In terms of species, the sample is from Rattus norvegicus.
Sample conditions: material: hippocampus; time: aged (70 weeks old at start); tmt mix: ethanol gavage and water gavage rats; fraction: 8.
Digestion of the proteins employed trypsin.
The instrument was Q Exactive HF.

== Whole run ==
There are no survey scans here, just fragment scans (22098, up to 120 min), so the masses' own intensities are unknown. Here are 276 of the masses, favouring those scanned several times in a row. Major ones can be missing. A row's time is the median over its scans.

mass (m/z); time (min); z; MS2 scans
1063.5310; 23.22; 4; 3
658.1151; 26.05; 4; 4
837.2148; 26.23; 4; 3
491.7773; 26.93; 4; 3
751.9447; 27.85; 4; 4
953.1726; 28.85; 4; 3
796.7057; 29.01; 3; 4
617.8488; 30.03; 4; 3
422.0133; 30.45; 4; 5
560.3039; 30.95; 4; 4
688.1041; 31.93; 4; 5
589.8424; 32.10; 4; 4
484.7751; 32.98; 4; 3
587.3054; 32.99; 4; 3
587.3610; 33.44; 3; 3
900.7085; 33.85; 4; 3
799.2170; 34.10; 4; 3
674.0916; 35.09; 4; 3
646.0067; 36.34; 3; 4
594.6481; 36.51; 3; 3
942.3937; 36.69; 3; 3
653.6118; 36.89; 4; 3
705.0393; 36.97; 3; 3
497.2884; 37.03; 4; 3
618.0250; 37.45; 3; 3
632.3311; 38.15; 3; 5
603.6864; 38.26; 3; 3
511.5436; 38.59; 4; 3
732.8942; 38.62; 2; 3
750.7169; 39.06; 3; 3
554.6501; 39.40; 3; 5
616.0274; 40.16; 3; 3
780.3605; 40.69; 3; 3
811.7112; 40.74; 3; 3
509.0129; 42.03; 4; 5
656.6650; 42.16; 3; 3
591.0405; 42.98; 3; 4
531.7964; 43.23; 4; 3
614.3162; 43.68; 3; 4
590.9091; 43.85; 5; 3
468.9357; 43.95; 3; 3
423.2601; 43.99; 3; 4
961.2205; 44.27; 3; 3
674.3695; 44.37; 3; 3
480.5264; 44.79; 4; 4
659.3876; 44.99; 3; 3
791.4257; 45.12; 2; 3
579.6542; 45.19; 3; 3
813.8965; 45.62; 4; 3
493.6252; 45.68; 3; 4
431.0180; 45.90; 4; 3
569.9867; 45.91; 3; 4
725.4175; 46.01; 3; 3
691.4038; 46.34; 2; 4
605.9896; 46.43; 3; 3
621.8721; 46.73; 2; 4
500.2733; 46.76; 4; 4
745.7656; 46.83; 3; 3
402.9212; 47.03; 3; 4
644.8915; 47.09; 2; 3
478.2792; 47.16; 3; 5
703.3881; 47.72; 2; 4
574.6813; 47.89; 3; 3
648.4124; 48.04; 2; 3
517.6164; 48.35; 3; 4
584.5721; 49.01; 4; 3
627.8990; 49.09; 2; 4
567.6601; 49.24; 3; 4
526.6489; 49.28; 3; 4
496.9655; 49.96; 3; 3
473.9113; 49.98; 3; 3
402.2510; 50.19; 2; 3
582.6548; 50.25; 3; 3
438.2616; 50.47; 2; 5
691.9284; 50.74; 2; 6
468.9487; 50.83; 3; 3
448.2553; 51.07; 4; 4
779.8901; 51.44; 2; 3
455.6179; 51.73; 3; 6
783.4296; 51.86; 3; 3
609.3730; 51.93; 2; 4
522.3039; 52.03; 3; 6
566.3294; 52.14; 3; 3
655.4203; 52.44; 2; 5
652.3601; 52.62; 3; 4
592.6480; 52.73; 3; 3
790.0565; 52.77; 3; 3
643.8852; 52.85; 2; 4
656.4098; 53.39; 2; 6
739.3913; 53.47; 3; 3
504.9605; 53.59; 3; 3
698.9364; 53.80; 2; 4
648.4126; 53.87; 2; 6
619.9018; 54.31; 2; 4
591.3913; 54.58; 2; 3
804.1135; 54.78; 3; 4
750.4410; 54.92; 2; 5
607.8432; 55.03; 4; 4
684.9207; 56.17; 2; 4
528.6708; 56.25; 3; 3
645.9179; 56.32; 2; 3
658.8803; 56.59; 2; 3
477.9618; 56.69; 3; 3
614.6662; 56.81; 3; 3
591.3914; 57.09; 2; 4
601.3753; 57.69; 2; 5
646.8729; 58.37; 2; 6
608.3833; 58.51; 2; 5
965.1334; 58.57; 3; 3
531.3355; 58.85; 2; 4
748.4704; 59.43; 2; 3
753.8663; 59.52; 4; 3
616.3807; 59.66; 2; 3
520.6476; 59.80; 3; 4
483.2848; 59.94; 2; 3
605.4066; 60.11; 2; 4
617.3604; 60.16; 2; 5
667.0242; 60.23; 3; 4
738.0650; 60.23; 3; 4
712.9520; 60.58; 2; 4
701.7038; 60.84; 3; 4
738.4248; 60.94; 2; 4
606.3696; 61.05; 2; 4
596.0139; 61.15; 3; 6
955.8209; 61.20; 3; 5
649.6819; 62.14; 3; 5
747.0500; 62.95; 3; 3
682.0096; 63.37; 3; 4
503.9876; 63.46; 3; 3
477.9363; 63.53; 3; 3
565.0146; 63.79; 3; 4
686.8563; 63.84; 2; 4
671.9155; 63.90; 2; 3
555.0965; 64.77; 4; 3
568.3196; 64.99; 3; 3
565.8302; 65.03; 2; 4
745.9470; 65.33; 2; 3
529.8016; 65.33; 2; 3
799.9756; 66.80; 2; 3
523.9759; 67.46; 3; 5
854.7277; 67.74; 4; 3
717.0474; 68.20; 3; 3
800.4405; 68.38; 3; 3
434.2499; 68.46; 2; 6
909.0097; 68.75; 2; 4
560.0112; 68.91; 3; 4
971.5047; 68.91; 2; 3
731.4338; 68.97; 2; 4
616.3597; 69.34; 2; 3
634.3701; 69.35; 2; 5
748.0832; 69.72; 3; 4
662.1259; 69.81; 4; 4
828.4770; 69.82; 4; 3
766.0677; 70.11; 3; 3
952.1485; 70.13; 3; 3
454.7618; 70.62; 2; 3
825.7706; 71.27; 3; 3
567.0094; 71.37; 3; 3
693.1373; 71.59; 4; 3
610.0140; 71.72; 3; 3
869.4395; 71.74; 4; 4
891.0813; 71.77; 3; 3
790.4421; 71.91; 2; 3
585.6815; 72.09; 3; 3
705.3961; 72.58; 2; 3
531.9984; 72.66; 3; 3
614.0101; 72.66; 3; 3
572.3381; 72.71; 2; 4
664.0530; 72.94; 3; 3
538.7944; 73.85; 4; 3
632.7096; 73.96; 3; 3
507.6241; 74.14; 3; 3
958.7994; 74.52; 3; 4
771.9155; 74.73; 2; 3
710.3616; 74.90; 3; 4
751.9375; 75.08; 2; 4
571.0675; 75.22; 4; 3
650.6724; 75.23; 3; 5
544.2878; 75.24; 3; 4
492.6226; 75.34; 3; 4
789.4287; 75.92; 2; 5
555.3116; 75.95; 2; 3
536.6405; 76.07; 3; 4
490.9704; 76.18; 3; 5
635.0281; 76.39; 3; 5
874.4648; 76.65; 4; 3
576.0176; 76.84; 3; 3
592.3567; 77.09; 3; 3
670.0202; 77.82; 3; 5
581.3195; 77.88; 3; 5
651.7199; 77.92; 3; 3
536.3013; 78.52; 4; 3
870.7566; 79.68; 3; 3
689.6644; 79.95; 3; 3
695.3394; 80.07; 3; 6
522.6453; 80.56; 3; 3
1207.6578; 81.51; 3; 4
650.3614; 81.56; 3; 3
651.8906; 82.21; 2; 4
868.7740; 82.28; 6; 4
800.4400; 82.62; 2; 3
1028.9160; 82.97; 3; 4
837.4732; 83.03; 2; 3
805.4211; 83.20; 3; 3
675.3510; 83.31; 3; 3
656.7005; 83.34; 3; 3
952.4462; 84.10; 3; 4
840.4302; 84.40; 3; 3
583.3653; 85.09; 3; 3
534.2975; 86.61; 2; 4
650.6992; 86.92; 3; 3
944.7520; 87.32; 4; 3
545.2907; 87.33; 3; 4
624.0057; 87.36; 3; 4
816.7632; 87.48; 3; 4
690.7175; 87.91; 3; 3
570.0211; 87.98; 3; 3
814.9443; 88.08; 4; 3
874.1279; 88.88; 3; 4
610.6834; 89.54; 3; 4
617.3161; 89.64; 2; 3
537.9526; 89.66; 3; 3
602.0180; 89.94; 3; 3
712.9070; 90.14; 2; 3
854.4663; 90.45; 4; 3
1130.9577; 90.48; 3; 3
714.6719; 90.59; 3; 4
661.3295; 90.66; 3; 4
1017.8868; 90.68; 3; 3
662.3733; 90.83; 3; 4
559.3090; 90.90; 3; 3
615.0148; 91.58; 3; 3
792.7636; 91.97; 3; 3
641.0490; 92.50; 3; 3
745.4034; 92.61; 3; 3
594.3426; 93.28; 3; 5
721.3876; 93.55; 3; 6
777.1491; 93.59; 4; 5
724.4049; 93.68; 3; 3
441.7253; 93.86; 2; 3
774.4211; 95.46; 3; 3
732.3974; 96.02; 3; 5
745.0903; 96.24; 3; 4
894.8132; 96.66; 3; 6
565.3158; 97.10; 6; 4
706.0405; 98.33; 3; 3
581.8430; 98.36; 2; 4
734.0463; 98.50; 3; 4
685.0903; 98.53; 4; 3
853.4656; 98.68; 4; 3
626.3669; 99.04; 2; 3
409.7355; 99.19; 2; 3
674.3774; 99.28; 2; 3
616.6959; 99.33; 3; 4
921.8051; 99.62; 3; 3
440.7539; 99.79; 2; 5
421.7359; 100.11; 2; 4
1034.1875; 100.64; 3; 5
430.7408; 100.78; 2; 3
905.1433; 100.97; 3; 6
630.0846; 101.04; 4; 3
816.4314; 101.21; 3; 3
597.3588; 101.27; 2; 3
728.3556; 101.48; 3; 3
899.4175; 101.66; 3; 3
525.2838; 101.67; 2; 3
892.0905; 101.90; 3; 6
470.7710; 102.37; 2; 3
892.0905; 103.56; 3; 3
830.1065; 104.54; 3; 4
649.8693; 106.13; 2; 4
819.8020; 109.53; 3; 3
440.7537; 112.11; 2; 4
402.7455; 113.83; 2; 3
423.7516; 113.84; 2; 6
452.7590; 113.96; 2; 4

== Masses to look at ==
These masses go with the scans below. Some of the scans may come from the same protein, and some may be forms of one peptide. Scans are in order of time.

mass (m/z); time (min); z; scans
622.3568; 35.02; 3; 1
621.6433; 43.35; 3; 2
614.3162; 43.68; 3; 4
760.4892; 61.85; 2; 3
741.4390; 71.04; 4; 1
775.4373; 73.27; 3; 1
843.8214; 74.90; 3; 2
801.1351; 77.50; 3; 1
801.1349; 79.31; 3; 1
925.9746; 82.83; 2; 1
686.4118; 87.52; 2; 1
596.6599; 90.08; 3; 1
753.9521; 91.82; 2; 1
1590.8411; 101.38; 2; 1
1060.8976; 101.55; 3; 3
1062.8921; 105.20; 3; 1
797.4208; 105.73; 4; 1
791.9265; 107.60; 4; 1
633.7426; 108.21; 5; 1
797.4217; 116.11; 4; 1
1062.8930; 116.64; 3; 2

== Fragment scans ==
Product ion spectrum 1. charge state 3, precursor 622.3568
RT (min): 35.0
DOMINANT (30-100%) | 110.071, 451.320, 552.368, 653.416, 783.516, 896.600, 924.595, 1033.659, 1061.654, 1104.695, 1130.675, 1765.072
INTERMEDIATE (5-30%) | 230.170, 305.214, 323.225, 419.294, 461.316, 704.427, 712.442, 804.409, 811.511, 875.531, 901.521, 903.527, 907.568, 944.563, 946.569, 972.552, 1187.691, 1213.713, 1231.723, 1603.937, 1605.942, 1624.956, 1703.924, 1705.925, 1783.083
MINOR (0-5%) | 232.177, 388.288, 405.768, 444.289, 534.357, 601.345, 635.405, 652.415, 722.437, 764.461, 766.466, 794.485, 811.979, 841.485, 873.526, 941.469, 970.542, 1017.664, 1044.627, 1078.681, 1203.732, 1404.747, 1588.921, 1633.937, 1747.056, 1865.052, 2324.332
Top hit: (+304.21)-RPPGVLHC(+47.98)TTK(+304.21) (prob. 0.90)
Peak annotations:
  110.07 imm(H)
  305.21 tag ion
  451.32 y1
  461.32 b1
  534.36 y2-H2O
  552.37 y2
  601.35 int. PPGVLH
  635.41 y3-H2O
  653.42 y3
  712.44 b4
  783.52 a5
  794.49 b5-NH3
  804.41 y4
  811.51 b5
  896.60 a6
  907.57 b6-NH3
  924.60 b6
  941.47 y5
  1033.66 a7
  1044.63 b7-NH3
  1061.65 b7
  1404.75 y10
  1865.05 p

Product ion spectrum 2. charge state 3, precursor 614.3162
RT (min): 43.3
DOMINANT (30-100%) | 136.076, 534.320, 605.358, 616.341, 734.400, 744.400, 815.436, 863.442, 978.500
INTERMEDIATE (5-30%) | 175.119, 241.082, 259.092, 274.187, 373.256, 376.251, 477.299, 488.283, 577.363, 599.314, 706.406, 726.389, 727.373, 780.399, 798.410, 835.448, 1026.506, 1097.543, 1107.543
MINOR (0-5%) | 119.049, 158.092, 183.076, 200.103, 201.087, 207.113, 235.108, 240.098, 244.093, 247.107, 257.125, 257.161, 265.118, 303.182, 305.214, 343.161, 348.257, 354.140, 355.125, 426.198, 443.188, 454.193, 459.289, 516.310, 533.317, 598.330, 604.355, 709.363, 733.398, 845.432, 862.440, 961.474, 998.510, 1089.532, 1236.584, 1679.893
Top hit: (+304.21)-ATGAEEYAQQDVVR (prob. 0.99)
Peak annotations:
  136.08 imm(Y)
  158.09 y1-NH3
  175.12 y1
  183.08 int. AE-H2O
  200.10 int. AQ
  201.09 int. AE
  207.11 int. YA-CO
  235.11 int. YA
  241.08 int. EE-H2O
  244.09 int. QD
  257.13 int. QQ
  257.16 y2-NH3
  259.09 int. EE
  274.19 y2
  305.21 tag ion
  343.16 int. QDV
  348.26 a1
  373.26 y3
  376.25 b1
  443.19 int. AQQD
  459.29 b2-H2O
  477.30 b2
  488.28 y4
  516.31 b3-H2O
  534.32 b3
  577.36 a4
  598.33 y5-H2O
  599.31 y5-NH3
  605.36 b4
  616.34 y5
  706.41 a5
  726.39 y6-H2O
  727.37 y6-NH3
  734.40 b5
  744.40 y6
  798.41 y7-NH3
  815.44 y7
  835.45 a6
  845.43 b6-H2O
  863.44 b6
  961.47 y8-NH3
  978.50 y8
  998.51 a7
  1026.51 b7
  1089.53 y9-H2O
  1097.54 b8
  1107.54 y9
  1236.58 y10

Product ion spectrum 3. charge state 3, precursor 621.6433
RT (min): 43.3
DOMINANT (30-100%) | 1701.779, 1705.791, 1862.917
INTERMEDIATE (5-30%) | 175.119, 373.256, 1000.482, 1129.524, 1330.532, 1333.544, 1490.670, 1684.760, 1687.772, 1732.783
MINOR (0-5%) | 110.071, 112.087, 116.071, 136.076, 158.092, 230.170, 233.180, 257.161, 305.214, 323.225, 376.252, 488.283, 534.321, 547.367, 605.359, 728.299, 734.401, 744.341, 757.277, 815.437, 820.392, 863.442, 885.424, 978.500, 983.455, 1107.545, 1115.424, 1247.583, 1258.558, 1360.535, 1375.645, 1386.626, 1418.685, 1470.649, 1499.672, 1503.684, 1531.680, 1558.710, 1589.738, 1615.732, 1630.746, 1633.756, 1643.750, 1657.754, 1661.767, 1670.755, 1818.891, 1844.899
Relative to scan 2, this peptide measures about 21.98 Da heavier. The peaks in common include that scan's b3, b4, b5, y1, y3, y4, y7 and y8. Moved by the same mass: scan 2's b6 to 885.42, y9 to 1129.52, y10 to 1258.56.
Top hit: (+304.21)-ATGAEEYAQQDVVR with a sodium ion in place of a proton (+21.982 Da); the site is not settled (prob. 0.90)
Peak annotations:
  112.09 imm(R-NH3)
  136.08 imm(Y)
  158.09 y1-NH3
  175.12 y1
  257.16 y2-NH3
  305.21 tag ion
  373.26 y3
  376.25 b1
  488.28 y4
  534.32 b3
  605.36 b4
  734.40 b5
  744.34 y13^2+
  815.44 y7
  885.42 b6
  978.50 y8
  1129.52 y9
  1247.58 b9
  1258.56 y10
  1375.65 b10
  1386.63 y12
  1470.65 y13-NH3
  1490.67 b11
  1589.74 b12
  1862.92 p

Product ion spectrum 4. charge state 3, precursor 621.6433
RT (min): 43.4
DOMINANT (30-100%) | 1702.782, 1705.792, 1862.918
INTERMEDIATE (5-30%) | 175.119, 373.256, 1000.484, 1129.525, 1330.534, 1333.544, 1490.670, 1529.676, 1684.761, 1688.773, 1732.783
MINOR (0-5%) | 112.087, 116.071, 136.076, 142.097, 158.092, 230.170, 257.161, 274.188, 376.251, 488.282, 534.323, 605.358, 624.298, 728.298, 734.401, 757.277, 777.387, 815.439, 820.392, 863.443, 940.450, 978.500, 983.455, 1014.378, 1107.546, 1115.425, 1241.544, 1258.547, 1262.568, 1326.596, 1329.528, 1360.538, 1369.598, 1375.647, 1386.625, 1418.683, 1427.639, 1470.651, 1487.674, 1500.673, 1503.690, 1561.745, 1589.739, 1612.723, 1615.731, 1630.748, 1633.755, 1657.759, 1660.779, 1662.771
The same precursor as scan 3 and at about the same time. The peaks in common include that scan's b12, y1, y3, y4, y7, y8, y9 and y12.
Top hit: (+304.21)-ATGAEEYAQQDVVR + a sodium ion in place of a proton (+21.982 Da) (site open) (prob. 0.90)
Peak annotations:
  112.09 imm(R-NH3)
  136.08 imm(Y)
  158.09 y1-NH3
  175.12 y1
  257.16 y2-NH3
  274.19 y2
  373.26 y3
  376.25 b1
  488.28 y4
  534.32 b3
  605.36 b4
  734.40 b5
  815.44 y7
  978.50 y8
  1129.53 y9
  1241.54 y10-NH3
  1369.60 y12-NH3
  1375.65 b10
  1386.63 y12
  1470.65 y13-NH3
  1487.67 y13
  1490.67 b11
  1561.75 a12
  1589.74 b12
  1862.92 p

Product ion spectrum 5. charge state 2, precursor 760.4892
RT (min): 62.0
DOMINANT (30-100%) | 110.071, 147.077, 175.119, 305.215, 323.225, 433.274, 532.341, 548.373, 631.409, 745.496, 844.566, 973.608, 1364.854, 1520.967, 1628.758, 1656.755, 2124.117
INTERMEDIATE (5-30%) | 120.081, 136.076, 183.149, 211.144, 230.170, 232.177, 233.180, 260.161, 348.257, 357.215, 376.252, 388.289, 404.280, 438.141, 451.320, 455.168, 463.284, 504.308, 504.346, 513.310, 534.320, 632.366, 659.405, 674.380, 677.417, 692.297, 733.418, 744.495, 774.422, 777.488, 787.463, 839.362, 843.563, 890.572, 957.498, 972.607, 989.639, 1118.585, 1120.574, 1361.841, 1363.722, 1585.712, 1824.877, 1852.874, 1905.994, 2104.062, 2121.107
Top hit: (+304.21)-QVVLVEPK(+304.21) (prob. 0.99)
Peak annotations:
  305.22 tag ion
  433.27 b1
  451.32 y1
  504.35 a2
  532.34 b2
  548.37 y2
  631.41 b3
  659.41 y3-H2O
  677.42 y3
  744.50 b4
  843.56 b5
  972.61 b6

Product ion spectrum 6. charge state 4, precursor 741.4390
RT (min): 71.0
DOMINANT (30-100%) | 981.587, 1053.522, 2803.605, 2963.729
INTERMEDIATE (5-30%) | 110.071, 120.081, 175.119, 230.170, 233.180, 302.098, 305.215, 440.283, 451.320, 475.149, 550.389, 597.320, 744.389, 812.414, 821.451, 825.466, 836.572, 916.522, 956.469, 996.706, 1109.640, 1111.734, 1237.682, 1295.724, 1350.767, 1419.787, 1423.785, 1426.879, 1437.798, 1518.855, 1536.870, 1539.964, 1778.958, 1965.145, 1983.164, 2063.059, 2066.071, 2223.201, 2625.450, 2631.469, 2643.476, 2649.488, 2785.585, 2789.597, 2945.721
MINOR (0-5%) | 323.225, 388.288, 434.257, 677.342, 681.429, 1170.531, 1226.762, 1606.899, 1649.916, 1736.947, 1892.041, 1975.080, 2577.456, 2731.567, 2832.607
Top hit: (+304.21)-EK(+304.21)N(+0.98)QWQLSLDDLK(+304.21)K(+304.21) (prob. 0.98)
Peak annotations:
  305.22 tag ion
  434.26 b1
  451.32 y1
  981.59 b3
  996.71 y3
  1109.64 b4
  1111.73 y4
  1226.76 y5
  1295.72 b5
  1423.79 b6
  1426.88 y7
  1518.86 b7-H2O
  1536.87 b7
  1539.96 y8
  1965.15 y11-NH3

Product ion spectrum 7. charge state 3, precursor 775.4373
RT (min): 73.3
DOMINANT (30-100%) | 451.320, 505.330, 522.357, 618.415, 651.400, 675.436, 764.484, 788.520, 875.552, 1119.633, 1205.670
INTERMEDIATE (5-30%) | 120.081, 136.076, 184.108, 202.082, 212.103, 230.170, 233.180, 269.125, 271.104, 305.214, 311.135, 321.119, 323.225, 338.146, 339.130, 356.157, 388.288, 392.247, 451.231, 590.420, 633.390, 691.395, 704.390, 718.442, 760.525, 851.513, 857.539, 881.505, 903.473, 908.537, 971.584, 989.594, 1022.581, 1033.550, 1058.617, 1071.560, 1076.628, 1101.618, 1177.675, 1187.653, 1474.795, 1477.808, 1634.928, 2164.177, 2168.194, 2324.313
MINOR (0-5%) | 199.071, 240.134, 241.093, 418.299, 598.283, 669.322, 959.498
Top hit: (+304.21)-SLLGLSNSEPNGSIEAK(+304.21) (prob. 0.99)
Peak annotations:
  184.11 int. PN-CO
  202.08 int. SN
  212.10 int. PN
  269.13 int. PNG
  305.21 tag ion
  356.16 int. PNGS
  392.25 b1
  451.32 y1
  505.33 b2
  522.36 y2
  590.42 a3
  598.28 int. PNGSIE
  618.42 b3
  633.39 y3-H2O
  651.40 y3
  675.44 b4
  760.53 a5
  764.48 y4
  788.52 b5
  851.51 y5
  857.54 b6-H2O
  875.55 b6
  908.54 y6
  971.58 b7-H2O
  989.59 b7
  1022.58 y7
  1058.62 b8-H2O
  1076.63 b8
  1101.62 y8-H2O
  1119.63 y8
  1177.68 a9
  1187.65 b9-H2O
  1205.67 b9

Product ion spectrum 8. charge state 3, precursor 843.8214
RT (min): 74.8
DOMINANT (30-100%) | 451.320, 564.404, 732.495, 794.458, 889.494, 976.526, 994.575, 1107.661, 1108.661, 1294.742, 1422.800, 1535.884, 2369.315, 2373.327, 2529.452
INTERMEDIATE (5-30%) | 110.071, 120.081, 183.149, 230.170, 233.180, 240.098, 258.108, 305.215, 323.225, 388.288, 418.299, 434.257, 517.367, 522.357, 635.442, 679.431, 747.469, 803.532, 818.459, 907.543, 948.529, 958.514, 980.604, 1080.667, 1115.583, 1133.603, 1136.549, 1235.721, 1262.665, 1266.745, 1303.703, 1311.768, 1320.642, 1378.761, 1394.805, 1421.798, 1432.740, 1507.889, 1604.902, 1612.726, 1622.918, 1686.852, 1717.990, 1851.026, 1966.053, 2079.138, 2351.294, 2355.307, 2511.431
Top hit: (+304.21)-EK(+304.21)NQWQLSLDDLK(+304.21) (prob. 0.99)
Peak annotations:
  305.22 tag ion
  434.26 b1
  451.32 y1
  564.40 y2
  679.43 y3
  794.46 y4
  907.54 y5
  980.60 b3
  994.58 y6
  1080.67 a4
  1107.66 y7
  1108.66 b4
  1235.72 y8
  1266.75 a5
  1294.74 b5
  1394.81 a6
  1421.80 y9
  1422.80 b6
  1507.89 a7
  1535.88 b7
  1604.90 b8-H2O
  1622.92 b8
  1717.99 b9-H2O
  1851.03 b10
  1966.05 b11
  2079.14 b12
  2529.45 p

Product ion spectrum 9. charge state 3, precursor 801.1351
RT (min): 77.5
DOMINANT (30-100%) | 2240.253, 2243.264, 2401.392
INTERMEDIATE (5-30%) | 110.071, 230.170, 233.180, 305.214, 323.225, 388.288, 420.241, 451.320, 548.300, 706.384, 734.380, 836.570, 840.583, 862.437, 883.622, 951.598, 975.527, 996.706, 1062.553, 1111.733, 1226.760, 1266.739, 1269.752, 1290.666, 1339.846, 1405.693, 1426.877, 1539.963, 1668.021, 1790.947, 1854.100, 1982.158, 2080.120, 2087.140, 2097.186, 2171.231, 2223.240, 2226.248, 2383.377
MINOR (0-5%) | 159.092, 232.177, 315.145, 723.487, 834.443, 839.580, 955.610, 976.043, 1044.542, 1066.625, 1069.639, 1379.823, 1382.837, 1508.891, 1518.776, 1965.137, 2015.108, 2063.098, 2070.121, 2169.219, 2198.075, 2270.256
Against scan 6, the neutral mass is about 561.34 Da lighter. Shared peaks include scan 6's y1, y3, y4, y5, y7 and y8. Moved by the same mass: scan 6's b3 to 420.24 (b1 here), b4 to 548.30 (b2 here), b5 to 734.38 (b3 here), b6 to 862.44 (b4 here), b7 to 975.53 (b5 here).
Top hit: (+304.21)-N(+0.98)QWQLSLDDLK(+304.21)K(+304.21) (prob. 0.99)
Peak annotations:
  159.09 imm(W)
  305.21 tag ion
  420.24 b1
  451.32 y1
  548.30 b2
  706.38 a3
  734.38 b3
  834.44 a4
  862.44 b4
  883.62 y2
  975.53 b5
  976.04 b11^2+
  996.71 y3
  1044.54 b6-H2O
  1062.55 b6
  1111.73 y4
  1226.76 y5
  1290.67 b8
  1339.85 y6
  1405.69 b9
  1426.88 y7
  1518.78 b10
  1539.96 y8
  1668.02 y9
  1854.10 y10
  1965.14 y11-NH3
  1982.16 y11
  2401.39 p

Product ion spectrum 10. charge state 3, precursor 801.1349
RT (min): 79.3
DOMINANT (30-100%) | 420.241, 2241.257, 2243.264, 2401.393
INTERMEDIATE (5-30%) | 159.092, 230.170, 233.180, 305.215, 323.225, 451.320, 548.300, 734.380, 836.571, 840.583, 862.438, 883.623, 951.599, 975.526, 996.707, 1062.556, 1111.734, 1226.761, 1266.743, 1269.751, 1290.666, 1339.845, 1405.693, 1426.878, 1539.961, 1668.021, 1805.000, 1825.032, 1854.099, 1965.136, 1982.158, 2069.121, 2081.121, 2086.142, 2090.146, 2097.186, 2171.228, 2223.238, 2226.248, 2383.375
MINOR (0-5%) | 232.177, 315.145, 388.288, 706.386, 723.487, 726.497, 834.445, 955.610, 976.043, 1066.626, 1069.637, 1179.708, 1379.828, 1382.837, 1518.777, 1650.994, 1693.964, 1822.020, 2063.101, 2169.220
Same precursor as scan 9, but 2 min later. Recurring here: scan 9's y4, y5, y6, y7, y8, y9, y10 and y11.
Top hit: (+304.21)-N(+0.98)QWQLSLDDLK(+304.21)K(+304.21) (prob. 0.99)
Peak annotations:
  159.09 imm(W)
  305.22 tag ion
  420.24 b1
  451.32 y1
  548.30 b2
  706.39 a3
  734.38 b3
  834.45 a4
  862.44 b4
  883.62 y2
  975.53 b5
  976.04 b11^2+
  996.71 y3
  1062.56 b6
  1111.73 y4
  1226.76 y5
  1290.67 b8
  1339.85 y6
  1405.69 b9
  1426.88 y7
  1518.78 b10
  1539.96 y8
  1650.99 y9-NH3
  1668.02 y9
  1854.10 y10
  1965.14 y11-NH3
  1982.16 y11
  2401.39 p

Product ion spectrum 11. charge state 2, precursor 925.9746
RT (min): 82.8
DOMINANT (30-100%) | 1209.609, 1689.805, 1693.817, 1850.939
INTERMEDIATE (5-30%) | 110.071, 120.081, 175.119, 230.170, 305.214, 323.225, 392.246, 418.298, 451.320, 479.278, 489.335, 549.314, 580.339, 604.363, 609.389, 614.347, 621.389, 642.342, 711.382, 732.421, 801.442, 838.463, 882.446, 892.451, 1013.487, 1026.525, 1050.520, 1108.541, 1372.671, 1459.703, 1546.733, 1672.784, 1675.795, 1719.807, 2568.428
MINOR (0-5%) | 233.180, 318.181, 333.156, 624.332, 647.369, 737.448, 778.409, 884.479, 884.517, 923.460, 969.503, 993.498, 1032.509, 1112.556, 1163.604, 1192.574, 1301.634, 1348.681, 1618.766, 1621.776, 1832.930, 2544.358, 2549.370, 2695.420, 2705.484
Top hit: (+304.21)-SSYPVMGFEFQVR (prob. 0.99)
Peak annotations:
  120.08 imm(F)
  175.12 y1
  305.21 tag ion
  392.25 b1
  479.28 b2
  549.31 y4
  614.35 a3
  624.33 b3-H2O
  642.34 b3
  838.46 b5
  882.45 y7
  969.50 b6
  1013.49 y8
  1026.53 b7
  1112.56 y9
  1192.57 y10-NH3
  1209.61 y10
  1372.67 y11
  1459.70 y12
  1850.94 p

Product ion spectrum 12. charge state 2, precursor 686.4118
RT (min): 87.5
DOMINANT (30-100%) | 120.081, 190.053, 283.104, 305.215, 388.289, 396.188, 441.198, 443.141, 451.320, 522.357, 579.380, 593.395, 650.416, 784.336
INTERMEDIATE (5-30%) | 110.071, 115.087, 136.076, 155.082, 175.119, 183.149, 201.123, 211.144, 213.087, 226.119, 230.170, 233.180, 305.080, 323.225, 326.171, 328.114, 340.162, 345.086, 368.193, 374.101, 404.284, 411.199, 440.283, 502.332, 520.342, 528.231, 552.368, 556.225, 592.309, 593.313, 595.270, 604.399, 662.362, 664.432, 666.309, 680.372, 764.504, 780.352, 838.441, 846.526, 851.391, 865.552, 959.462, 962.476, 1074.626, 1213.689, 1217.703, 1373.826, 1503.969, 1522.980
Top hit: not identified

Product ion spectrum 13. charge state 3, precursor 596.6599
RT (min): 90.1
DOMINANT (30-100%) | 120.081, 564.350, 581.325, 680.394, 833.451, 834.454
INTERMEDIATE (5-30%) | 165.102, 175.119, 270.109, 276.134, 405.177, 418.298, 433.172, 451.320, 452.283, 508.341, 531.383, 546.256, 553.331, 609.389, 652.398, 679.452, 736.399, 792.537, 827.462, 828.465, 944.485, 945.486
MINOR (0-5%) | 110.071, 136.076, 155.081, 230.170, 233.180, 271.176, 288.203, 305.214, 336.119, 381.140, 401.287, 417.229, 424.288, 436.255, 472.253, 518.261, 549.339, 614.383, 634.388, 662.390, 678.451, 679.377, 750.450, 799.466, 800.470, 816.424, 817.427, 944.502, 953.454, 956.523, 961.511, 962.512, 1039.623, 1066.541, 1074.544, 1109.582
Top hit: (+304.21)-FEVFQPGDYIIR (prob. 0.99)
Peak annotations:
  120.08 imm(F)
  136.08 imm(Y)
  155.08 int. PG
  175.12 y1
  270.11 int. PGD
  271.18 y2-NH3
  276.13 int. FQ
  288.20 y2
  305.21 tag ion
  336.12 int. GDY
  401.29 y3
  417.23 y7^2+
  424.29 a1
  433.17 int. PGDY
  452.28 b1
  472.25 y8-H2O^2+
  546.26 int. PGDYI
  553.33 a2
  564.35 y4
  581.33 b2
  652.40 a3
  662.39 b3-H2O
  679.38 y5
  680.39 b3
  736.40 y6
  799.47 a4
  816.42 y7-NH3
  827.46 b4
  833.45 y7
  944.49 y8-NH3
  961.51 y8

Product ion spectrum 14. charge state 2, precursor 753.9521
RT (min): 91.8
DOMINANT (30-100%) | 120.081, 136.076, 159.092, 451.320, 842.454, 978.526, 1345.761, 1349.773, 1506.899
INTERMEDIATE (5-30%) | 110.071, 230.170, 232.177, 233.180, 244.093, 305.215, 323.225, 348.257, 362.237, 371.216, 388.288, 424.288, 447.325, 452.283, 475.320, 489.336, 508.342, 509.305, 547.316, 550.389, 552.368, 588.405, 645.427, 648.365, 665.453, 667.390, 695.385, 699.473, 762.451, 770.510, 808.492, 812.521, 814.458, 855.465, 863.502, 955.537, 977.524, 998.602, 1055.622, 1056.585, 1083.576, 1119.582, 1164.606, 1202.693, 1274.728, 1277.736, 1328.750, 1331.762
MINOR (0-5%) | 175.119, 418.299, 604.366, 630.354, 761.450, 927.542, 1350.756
Top hit: (+304.21)-FGWFLTK(+304.21) (prob. 0.99)
Peak annotations:
  120.08 imm(F)
  159.09 imm(W)
  305.22 tag ion
  424.29 a1
  451.32 y1
  452.28 b1
  509.31 b2
  552.37 y2
  665.45 y3
  667.39 a3
  695.39 b3
  812.52 y4
  814.46 a4
  842.45 b4
  927.54 a5
  955.54 b5
  998.60 y5
  1055.62 y6
  1056.59 b6
  1506.90 p

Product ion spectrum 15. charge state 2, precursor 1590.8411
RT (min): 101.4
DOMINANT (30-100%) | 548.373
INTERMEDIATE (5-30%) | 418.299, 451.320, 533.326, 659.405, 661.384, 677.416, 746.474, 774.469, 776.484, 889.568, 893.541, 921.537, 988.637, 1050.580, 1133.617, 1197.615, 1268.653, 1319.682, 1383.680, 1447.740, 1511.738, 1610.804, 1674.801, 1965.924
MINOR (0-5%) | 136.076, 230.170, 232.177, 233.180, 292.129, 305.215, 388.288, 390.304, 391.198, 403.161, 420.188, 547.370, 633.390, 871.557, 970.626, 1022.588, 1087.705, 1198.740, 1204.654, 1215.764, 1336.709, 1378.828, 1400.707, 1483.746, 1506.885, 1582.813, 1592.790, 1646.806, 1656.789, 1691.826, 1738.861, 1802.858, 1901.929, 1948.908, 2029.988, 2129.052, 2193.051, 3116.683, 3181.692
Compared with scan 5, the neutral mass is about 1660.70 Da heavier. Shared peaks include scan 5's y1, y2 and y3. Moved by the same mass: scan 5's b2 to 2193.05 (b15 here).
Top hit: (+304.21)-LDQLFEM(+15.99)ADQYQYQVVLVEPK(+304.21) (prob. 0.99)
Peak annotations:
  136.08 imm(Y)
  292.13 int. QY
  305.22 tag ion
  390.30 a1
  391.20 int. YQV
  418.30 b1
  420.19 int. QYQ
  451.32 y1
  533.33 b2
  548.37 y2
  633.39 a3
  659.41 y3-H2O
  661.38 b3
  677.42 y3
  746.47 a4
  774.47 b4
  776.48 y4
  871.56 y5-H2O
  889.57 y5
  893.54 a5
  921.54 b5
  970.63 y6-H2O
  988.64 y6
  1022.59 a6
  1050.58 b6
  1087.71 y7
  1133.62 b7-CH4SO
  1197.62 b7
  1198.74 y8-NH3
  1204.65 b8-CH4SO
  1215.76 y8
  1268.65 b8
  1319.68 b9-CH4SO
  1378.83 y9
  1383.68 b9
  1447.74 b10-CH4SO
  1483.75 a10
  1506.89 y10
  1511.74 b10
  1610.80 b11-CH4SO
  1646.81 a11
  1656.79 b11-H2O
  1674.80 b11
  1738.86 b12-CH4SO
  1802.86 b12
  1901.93 b13-CH4SO
  1948.91 b13-NH3
  1965.92 b13
  2029.99 b14-CH4SO
  2129.05 b15-CH4SO
  2193.05 b15

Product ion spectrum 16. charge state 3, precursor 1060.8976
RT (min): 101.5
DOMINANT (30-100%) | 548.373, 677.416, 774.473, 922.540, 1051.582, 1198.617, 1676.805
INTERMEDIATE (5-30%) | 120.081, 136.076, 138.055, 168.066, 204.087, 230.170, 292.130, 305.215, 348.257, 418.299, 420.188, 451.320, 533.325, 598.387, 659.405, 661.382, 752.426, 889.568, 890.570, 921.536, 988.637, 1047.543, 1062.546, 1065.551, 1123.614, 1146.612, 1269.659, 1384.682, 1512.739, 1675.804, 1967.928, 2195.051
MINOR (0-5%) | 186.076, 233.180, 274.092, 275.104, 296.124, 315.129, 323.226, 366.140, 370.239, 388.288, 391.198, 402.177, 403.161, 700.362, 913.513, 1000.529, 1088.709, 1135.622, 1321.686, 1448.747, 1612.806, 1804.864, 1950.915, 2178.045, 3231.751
Same neutral mass as scan 15, at another charge and at about the same time. Recurring here: that scan's b3, b4, b5, y1, y2, y3, y5 and y6.
Top hit: (+304.21)-LDQLFEM(+15.99)ADQYQYQVVLVEPK(+304.21) (prob. 0.99)
Peak annotations:
  120.08 imm(F)
  136.08 imm(Y)
  305.22 tag ion
  315.13 int. ADQ
  391.20 int. YQV
  418.30 b1
  420.19 int. QYQ
  451.32 y1
  533.33 b2
  548.37 y2
  659.41 y3-H2O
  661.38 b3
  677.42 y3
  774.47 b4
  889.57 y5
  921.54 b5
  988.64 y6

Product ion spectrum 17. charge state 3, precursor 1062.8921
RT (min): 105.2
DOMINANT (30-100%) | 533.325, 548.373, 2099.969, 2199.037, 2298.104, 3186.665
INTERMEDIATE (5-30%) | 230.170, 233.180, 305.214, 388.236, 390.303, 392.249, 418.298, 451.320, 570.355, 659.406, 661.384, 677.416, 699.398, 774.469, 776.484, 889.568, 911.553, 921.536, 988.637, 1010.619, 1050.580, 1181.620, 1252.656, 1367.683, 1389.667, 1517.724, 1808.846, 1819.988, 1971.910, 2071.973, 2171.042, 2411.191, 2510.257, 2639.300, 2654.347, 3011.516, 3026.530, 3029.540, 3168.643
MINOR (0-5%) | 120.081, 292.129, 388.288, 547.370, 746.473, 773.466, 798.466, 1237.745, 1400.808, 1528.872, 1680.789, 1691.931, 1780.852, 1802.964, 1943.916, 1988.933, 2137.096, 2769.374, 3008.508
Relative to scan 16, this peptide measures about 5.98 Da heavier. Recurring here: scan 16's b3, b4, b5, y1, y2, y3, y5 and y6.
Top hit: (+304.21)-LDQLFEMADQYQYQVVLVEPK(+304.21) + a sodium ion in place of a proton (+21.982 Da) (site open) (prob. 0.90)
Peak annotations:
  120.08 imm(F)
  292.13 int. QY
  305.21 tag ion
  390.30 a1
  418.30 b1
  451.32 y1
  533.33 b2
  548.37 y2
  659.41 y3-H2O
  661.38 b3
  677.42 y3
  746.47 a4
  774.47 b4
  776.48 y4
  889.57 y5
  921.54 b5
  988.64 y6
  1050.58 b6
  1181.62 b7
  1252.66 b8
  1389.67 b9
  1517.72 b10
  1680.79 b11
  1780.85 a12
  1808.85 b12
  1943.92 a13
  1971.91 b13
  2071.97 a14
  2099.97 b14
  2137.10 y15
  2171.04 a15
  2199.04 b15
  2298.10 b16
  2411.19 b17
  2510.26 b18
  2639.30 b19
  2654.35 y19
  2769.37 y20
  3186.67 p

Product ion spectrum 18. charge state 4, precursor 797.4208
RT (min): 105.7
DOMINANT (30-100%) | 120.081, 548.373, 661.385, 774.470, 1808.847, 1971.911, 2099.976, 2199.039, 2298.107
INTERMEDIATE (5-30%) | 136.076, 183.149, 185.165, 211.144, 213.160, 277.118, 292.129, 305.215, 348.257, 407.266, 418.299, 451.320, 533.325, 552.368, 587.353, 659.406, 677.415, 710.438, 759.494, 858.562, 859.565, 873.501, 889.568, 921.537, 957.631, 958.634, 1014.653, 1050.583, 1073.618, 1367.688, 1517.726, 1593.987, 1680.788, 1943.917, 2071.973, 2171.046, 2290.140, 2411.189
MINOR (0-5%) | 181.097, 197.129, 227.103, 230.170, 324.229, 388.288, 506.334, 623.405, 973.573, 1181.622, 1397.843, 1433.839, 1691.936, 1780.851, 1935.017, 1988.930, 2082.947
Same neutral mass as scan 17, in a different charge state. The peaks in common include that scan's b14, b15, b16, b17, y1, y2, y3 and y5.
Top hit: (+304.21)-LDQLFEMADQYQYQVVLVEPK(+304.21) with a sodium ion in place of a proton (+21.982 Da); the site is not settled (prob. 0.90)
Peak annotations:
  120.08 imm(F)
  136.08 imm(Y)
  185.17 int. VL-CO
  213.16 int. VL
  227.10 int. EP
  277.12 int. FE
  292.13 int. QY
  305.22 tag ion
  418.30 b1
  451.32 y1
  533.33 b2
  548.37 y2
  659.41 y3-H2O
  661.39 b3
  677.42 y3
  774.47 b4
  889.57 y5
  921.54 b5
  1050.58 b6
  1181.62 b7
  1517.73 b10
  1680.79 b11
  1780.85 a12
  1808.85 b12
  1935.02 y13
  1943.92 a13
  1971.91 b13
  2071.97 a14
  2082.95 b14-NH3
  2099.98 b14
  2171.05 a15
  2199.04 b15
  2298.11 b16
  2411.19 b17

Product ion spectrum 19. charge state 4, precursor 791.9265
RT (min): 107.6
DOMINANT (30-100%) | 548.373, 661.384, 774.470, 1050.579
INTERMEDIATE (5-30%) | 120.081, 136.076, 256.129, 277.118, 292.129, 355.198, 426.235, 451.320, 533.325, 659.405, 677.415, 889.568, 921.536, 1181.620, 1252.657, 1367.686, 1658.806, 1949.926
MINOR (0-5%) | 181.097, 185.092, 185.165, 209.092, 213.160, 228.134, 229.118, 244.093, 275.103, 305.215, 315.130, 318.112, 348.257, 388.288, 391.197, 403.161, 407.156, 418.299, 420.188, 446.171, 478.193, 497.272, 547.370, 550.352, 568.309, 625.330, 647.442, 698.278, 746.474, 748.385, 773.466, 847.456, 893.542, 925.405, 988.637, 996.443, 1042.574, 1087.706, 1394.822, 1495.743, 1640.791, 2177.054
Against scan 15, this peptide measures about 15.99 Da lighter. Shared peaks include scan 15's b5, b6, y1, y2, y3, y5, y6 and y7. Moved by the same mass: that scan's b7 to 1181.62, b8 to 1252.66, b9 to 1367.69, b10 to 1495.74, b11 to 1658.81.
Top hit: (+304.21)-LDQLFEMADQYQYQVVLVEPK(+304.21) (prob. 0.99)
Peak annotations:
  120.08 imm(F)
  136.08 imm(Y)
  185.17 int. VL-CO
  213.16 int. VL
  228.13 int. QV
  229.12 int. VE
  244.09 int. DQ
  277.12 int. FE
  292.13 int. QY
  305.22 tag ion
  315.13 int. ADQ
  318.11 int. MAD
  391.20 int. YQV
  407.16 int. DQY
  418.30 b1
  420.19 int. QYQ
  446.17 int. MADQ
  451.32 y1
  478.19 int. ADQY
  533.33 b2
  548.37 y2
  659.41 y3-H2O
  661.38 b3
  677.42 y3
  746.47 a4
  774.47 b4
  889.57 y5
  893.54 a5
  921.54 b5
  988.64 y6
  1050.58 b6
  1087.71 y7
  1181.62 b7
  1252.66 b8
  1367.69 b9
  1495.74 b10
  1640.79 b11-H2O
  1658.81 b11
  1949.93 b13
  2177.05 b15

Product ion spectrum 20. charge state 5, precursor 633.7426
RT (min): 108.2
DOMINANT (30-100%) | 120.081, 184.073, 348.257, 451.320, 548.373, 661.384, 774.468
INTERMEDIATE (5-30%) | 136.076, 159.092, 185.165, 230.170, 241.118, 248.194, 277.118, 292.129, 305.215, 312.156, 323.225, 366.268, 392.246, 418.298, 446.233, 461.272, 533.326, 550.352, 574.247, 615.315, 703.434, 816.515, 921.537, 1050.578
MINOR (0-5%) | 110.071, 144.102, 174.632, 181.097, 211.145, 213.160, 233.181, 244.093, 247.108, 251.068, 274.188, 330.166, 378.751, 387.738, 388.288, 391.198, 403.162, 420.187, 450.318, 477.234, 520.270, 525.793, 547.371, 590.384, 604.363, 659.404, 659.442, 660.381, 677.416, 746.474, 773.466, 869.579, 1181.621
The same neutral mass as scan 19, at another charge. Shared peaks include that scan's b3, b4, b5, b6, b7, y1, y2 and y3.
Top hit: (+304.21)-LDQLFEMADQYQYQVVLVEPK(+304.21) (prob. 0.99)
Peak annotations:
  120.08 imm(F)
  136.08 imm(Y)
  185.17 int. VL-CO
  213.16 int. VL
  244.09 int. DQ
  277.12 int. FE
  292.13 int. QY
  305.22 tag ion
  391.20 int. YQV
  418.30 b1
  420.19 int. QYQ
  451.32 y1
  533.33 b2
  548.37 y2
  659.40 y3-H2O
  661.38 b3
  677.42 y3
  746.47 a4
  774.47 b4
  921.54 b5
  1050.58 b6
  1181.62 b7

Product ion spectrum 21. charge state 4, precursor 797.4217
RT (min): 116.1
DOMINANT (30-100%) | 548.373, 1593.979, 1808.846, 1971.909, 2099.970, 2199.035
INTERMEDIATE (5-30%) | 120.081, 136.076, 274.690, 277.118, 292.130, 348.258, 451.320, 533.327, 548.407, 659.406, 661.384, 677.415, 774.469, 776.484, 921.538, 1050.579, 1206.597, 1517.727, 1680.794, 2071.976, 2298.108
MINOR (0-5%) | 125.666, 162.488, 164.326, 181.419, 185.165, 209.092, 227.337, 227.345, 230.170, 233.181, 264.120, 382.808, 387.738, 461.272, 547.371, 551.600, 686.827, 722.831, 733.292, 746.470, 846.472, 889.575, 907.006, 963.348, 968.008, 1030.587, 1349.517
The same neutral mass as scan 17, in a different charge state, but 11 min later. Shared peaks include that scan's b14, b15, b16, y1, y2, y3, y4 and y5.
Top hit: (+304.21)-LDQLFEMADQYQYQVVLVEPK(+304.21) with a sodium ion in place of a proton (+21.982 Da) (unlocalised) (prob. 0.90)
Peak annotations:
  120.08 imm(F)
  136.08 imm(Y)
  274.69 y2^2+
  277.12 int. FE
  292.13 int. QY
  451.32 y1
  533.33 b2
  548.37 y2
  659.41 y3-H2O
  661.38 b3
  677.42 y3
  746.47 a4
  774.47 b4
  776.48 y4
  889.58 y5
  921.54 b5
  968.01 y13^2+
  1050.58 b6
  1517.73 b10
  1680.79 b11
  1808.85 b12
  1971.91 b13
  2071.98 a14
  2099.97 b14
  2199.04 b15
  2298.11 b16

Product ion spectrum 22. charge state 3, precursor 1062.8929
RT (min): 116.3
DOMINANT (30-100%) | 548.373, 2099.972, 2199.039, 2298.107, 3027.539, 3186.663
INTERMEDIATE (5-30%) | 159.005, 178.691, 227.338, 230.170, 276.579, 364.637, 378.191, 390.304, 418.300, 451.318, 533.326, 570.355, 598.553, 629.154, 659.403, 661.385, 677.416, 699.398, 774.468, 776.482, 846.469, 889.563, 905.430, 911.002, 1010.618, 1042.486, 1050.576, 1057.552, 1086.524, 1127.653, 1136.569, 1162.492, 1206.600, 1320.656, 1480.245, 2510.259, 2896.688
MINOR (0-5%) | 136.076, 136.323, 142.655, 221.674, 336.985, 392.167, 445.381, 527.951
Same neutral mass as scan 21, in a different charge state and at about the same time. The peaks in common include scan 21's b14, b15, b16, y1, y2, y3, y4 and y5.
Top hit: (+304.21)-LDQLFEMADQYQYQVVLVEPK(+304.21) plus a sodium ion in place of a proton (+21.982 Da), site not determined (prob. 0.90)
Peak annotations:
  136.08 imm(Y)
  390.30 a1
  418.30 b1
  451.32 y1
  533.33 b2
  548.37 y2
  659.40 y3-H2O
  661.39 b3
  677.42 y3
  774.47 b4
  776.48 y4
  889.56 y5
  1050.58 b6
  2099.97 b14
  2199.04 b15
  2298.11 b16
  2510.26 b18
  3186.66 p

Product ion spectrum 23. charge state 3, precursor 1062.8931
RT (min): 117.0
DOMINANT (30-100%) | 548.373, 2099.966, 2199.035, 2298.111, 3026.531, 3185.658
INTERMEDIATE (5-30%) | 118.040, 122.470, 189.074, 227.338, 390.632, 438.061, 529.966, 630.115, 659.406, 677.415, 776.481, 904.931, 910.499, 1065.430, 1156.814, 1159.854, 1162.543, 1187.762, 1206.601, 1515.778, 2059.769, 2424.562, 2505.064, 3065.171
Top hit: (+304.21)-LDQLFEMADQYQYQVVLVEPK(+304.21) plus a sodium ion in place of a proton (+21.982 Da), site not determined (prob. 0.40); or none of these (prob. 0.60)
Peak annotations:
  548.37 y2
  659.41 y3-H2O
  677.42 y3
  776.48 y4
  2099.97 b14
  2199.04 b15
  2298.11 b16

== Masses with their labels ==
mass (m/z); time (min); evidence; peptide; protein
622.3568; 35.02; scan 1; (+304.21)-RPPGVLHC(+47.98)TTK(+304.21); Cnp
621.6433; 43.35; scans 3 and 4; (+304.21)-ATGAEEYAQQDVVR with a sodium ion in place of a proton (+21.982 Da) (unlocalised); Cnp
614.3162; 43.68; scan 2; (+304.21)-ATGAEEYAQQDVVR; Cnp
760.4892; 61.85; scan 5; (+304.21)-QVVLVEPK(+304.21); Cnp
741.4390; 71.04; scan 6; (+304.21)-EK(+304.21)N(+0.98)QWQLSLDDLK(+304.21)K(+304.21); Cnp
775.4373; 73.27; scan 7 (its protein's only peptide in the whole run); (+304.21)-SLLGLSNSEPNGSIEAK(+304.21); Strn3 (rests on one peptide)
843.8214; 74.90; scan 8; (+304.21)-EK(+304.21)NQWQLSLDDLK(+304.21); Cnp
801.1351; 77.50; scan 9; (+304.21)-N(+0.98)QWQLSLDDLK(+304.21)K(+304.21); Cnp
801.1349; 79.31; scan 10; (+304.21)-N(+0.98)QWQLSLDDLK(+304.21)K(+304.21); Cnp
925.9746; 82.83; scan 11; (+304.21)-SSYPVMGFEFQVR; Wdfy1
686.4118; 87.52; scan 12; unlabelled; -
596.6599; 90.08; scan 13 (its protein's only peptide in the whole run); (+304.21)-FEVFQPGDYIIR; Hcn1 (or a close relative) (rests on one peptide)
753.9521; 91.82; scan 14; (+304.21)-FGWFLTK(+304.21); Cnp
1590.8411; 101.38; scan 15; (+304.21)-LDQLFEM(+15.99)ADQYQYQVVLVEPK(+304.21); Cnp
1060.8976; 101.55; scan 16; (+304.21)-LDQLFEM(+15.99)ADQYQYQVVLVEPK(+304.21); Cnp
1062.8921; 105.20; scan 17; (+304.21)-LDQLFEMADQYQYQVVLVEPK(+304.21) plus a sodium ion in place of a proton (+21.982 Da), site not determined; Cnp
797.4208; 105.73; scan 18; (+304.21)-LDQLFEMADQYQYQVVLVEPK(+304.21) with a sodium ion in place of a proton (+21.982 Da); the site is not settled; Cnp
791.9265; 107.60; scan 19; (+304.21)-LDQLFEMADQYQYQVVLVEPK(+304.21); Cnp
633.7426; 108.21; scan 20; (+304.21)-LDQLFEMADQYQYQVVLVEPK(+304.21); Cnp
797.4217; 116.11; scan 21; (+304.21)-LDQLFEMADQYQYQVVLVEPK(+304.21) with a sodium ion in place of a proton (+21.982 Da) (unlocalised); Cnp
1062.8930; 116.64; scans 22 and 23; (+304.21)-LDQLFEMADQYQYQVVLVEPK(+304.21) with a sodium ion in place of a proton (+21.982 Da) (unlocalised); Cnp

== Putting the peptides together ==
- Scans 1, 2, 3, 4, 5, 6, 8, 9, 10, 14, 15, 16, 17, 18, 19, 20, 21 and 22: 8 peptides of 2',3'-cyclic-nucleotide 3'-phosphodiesterase (Cnp, P13233). These scans cover residues 130-150, 162-175, 189-195, 244-254 and 261-274 of its 420 residues. Scan 23 may belong here too.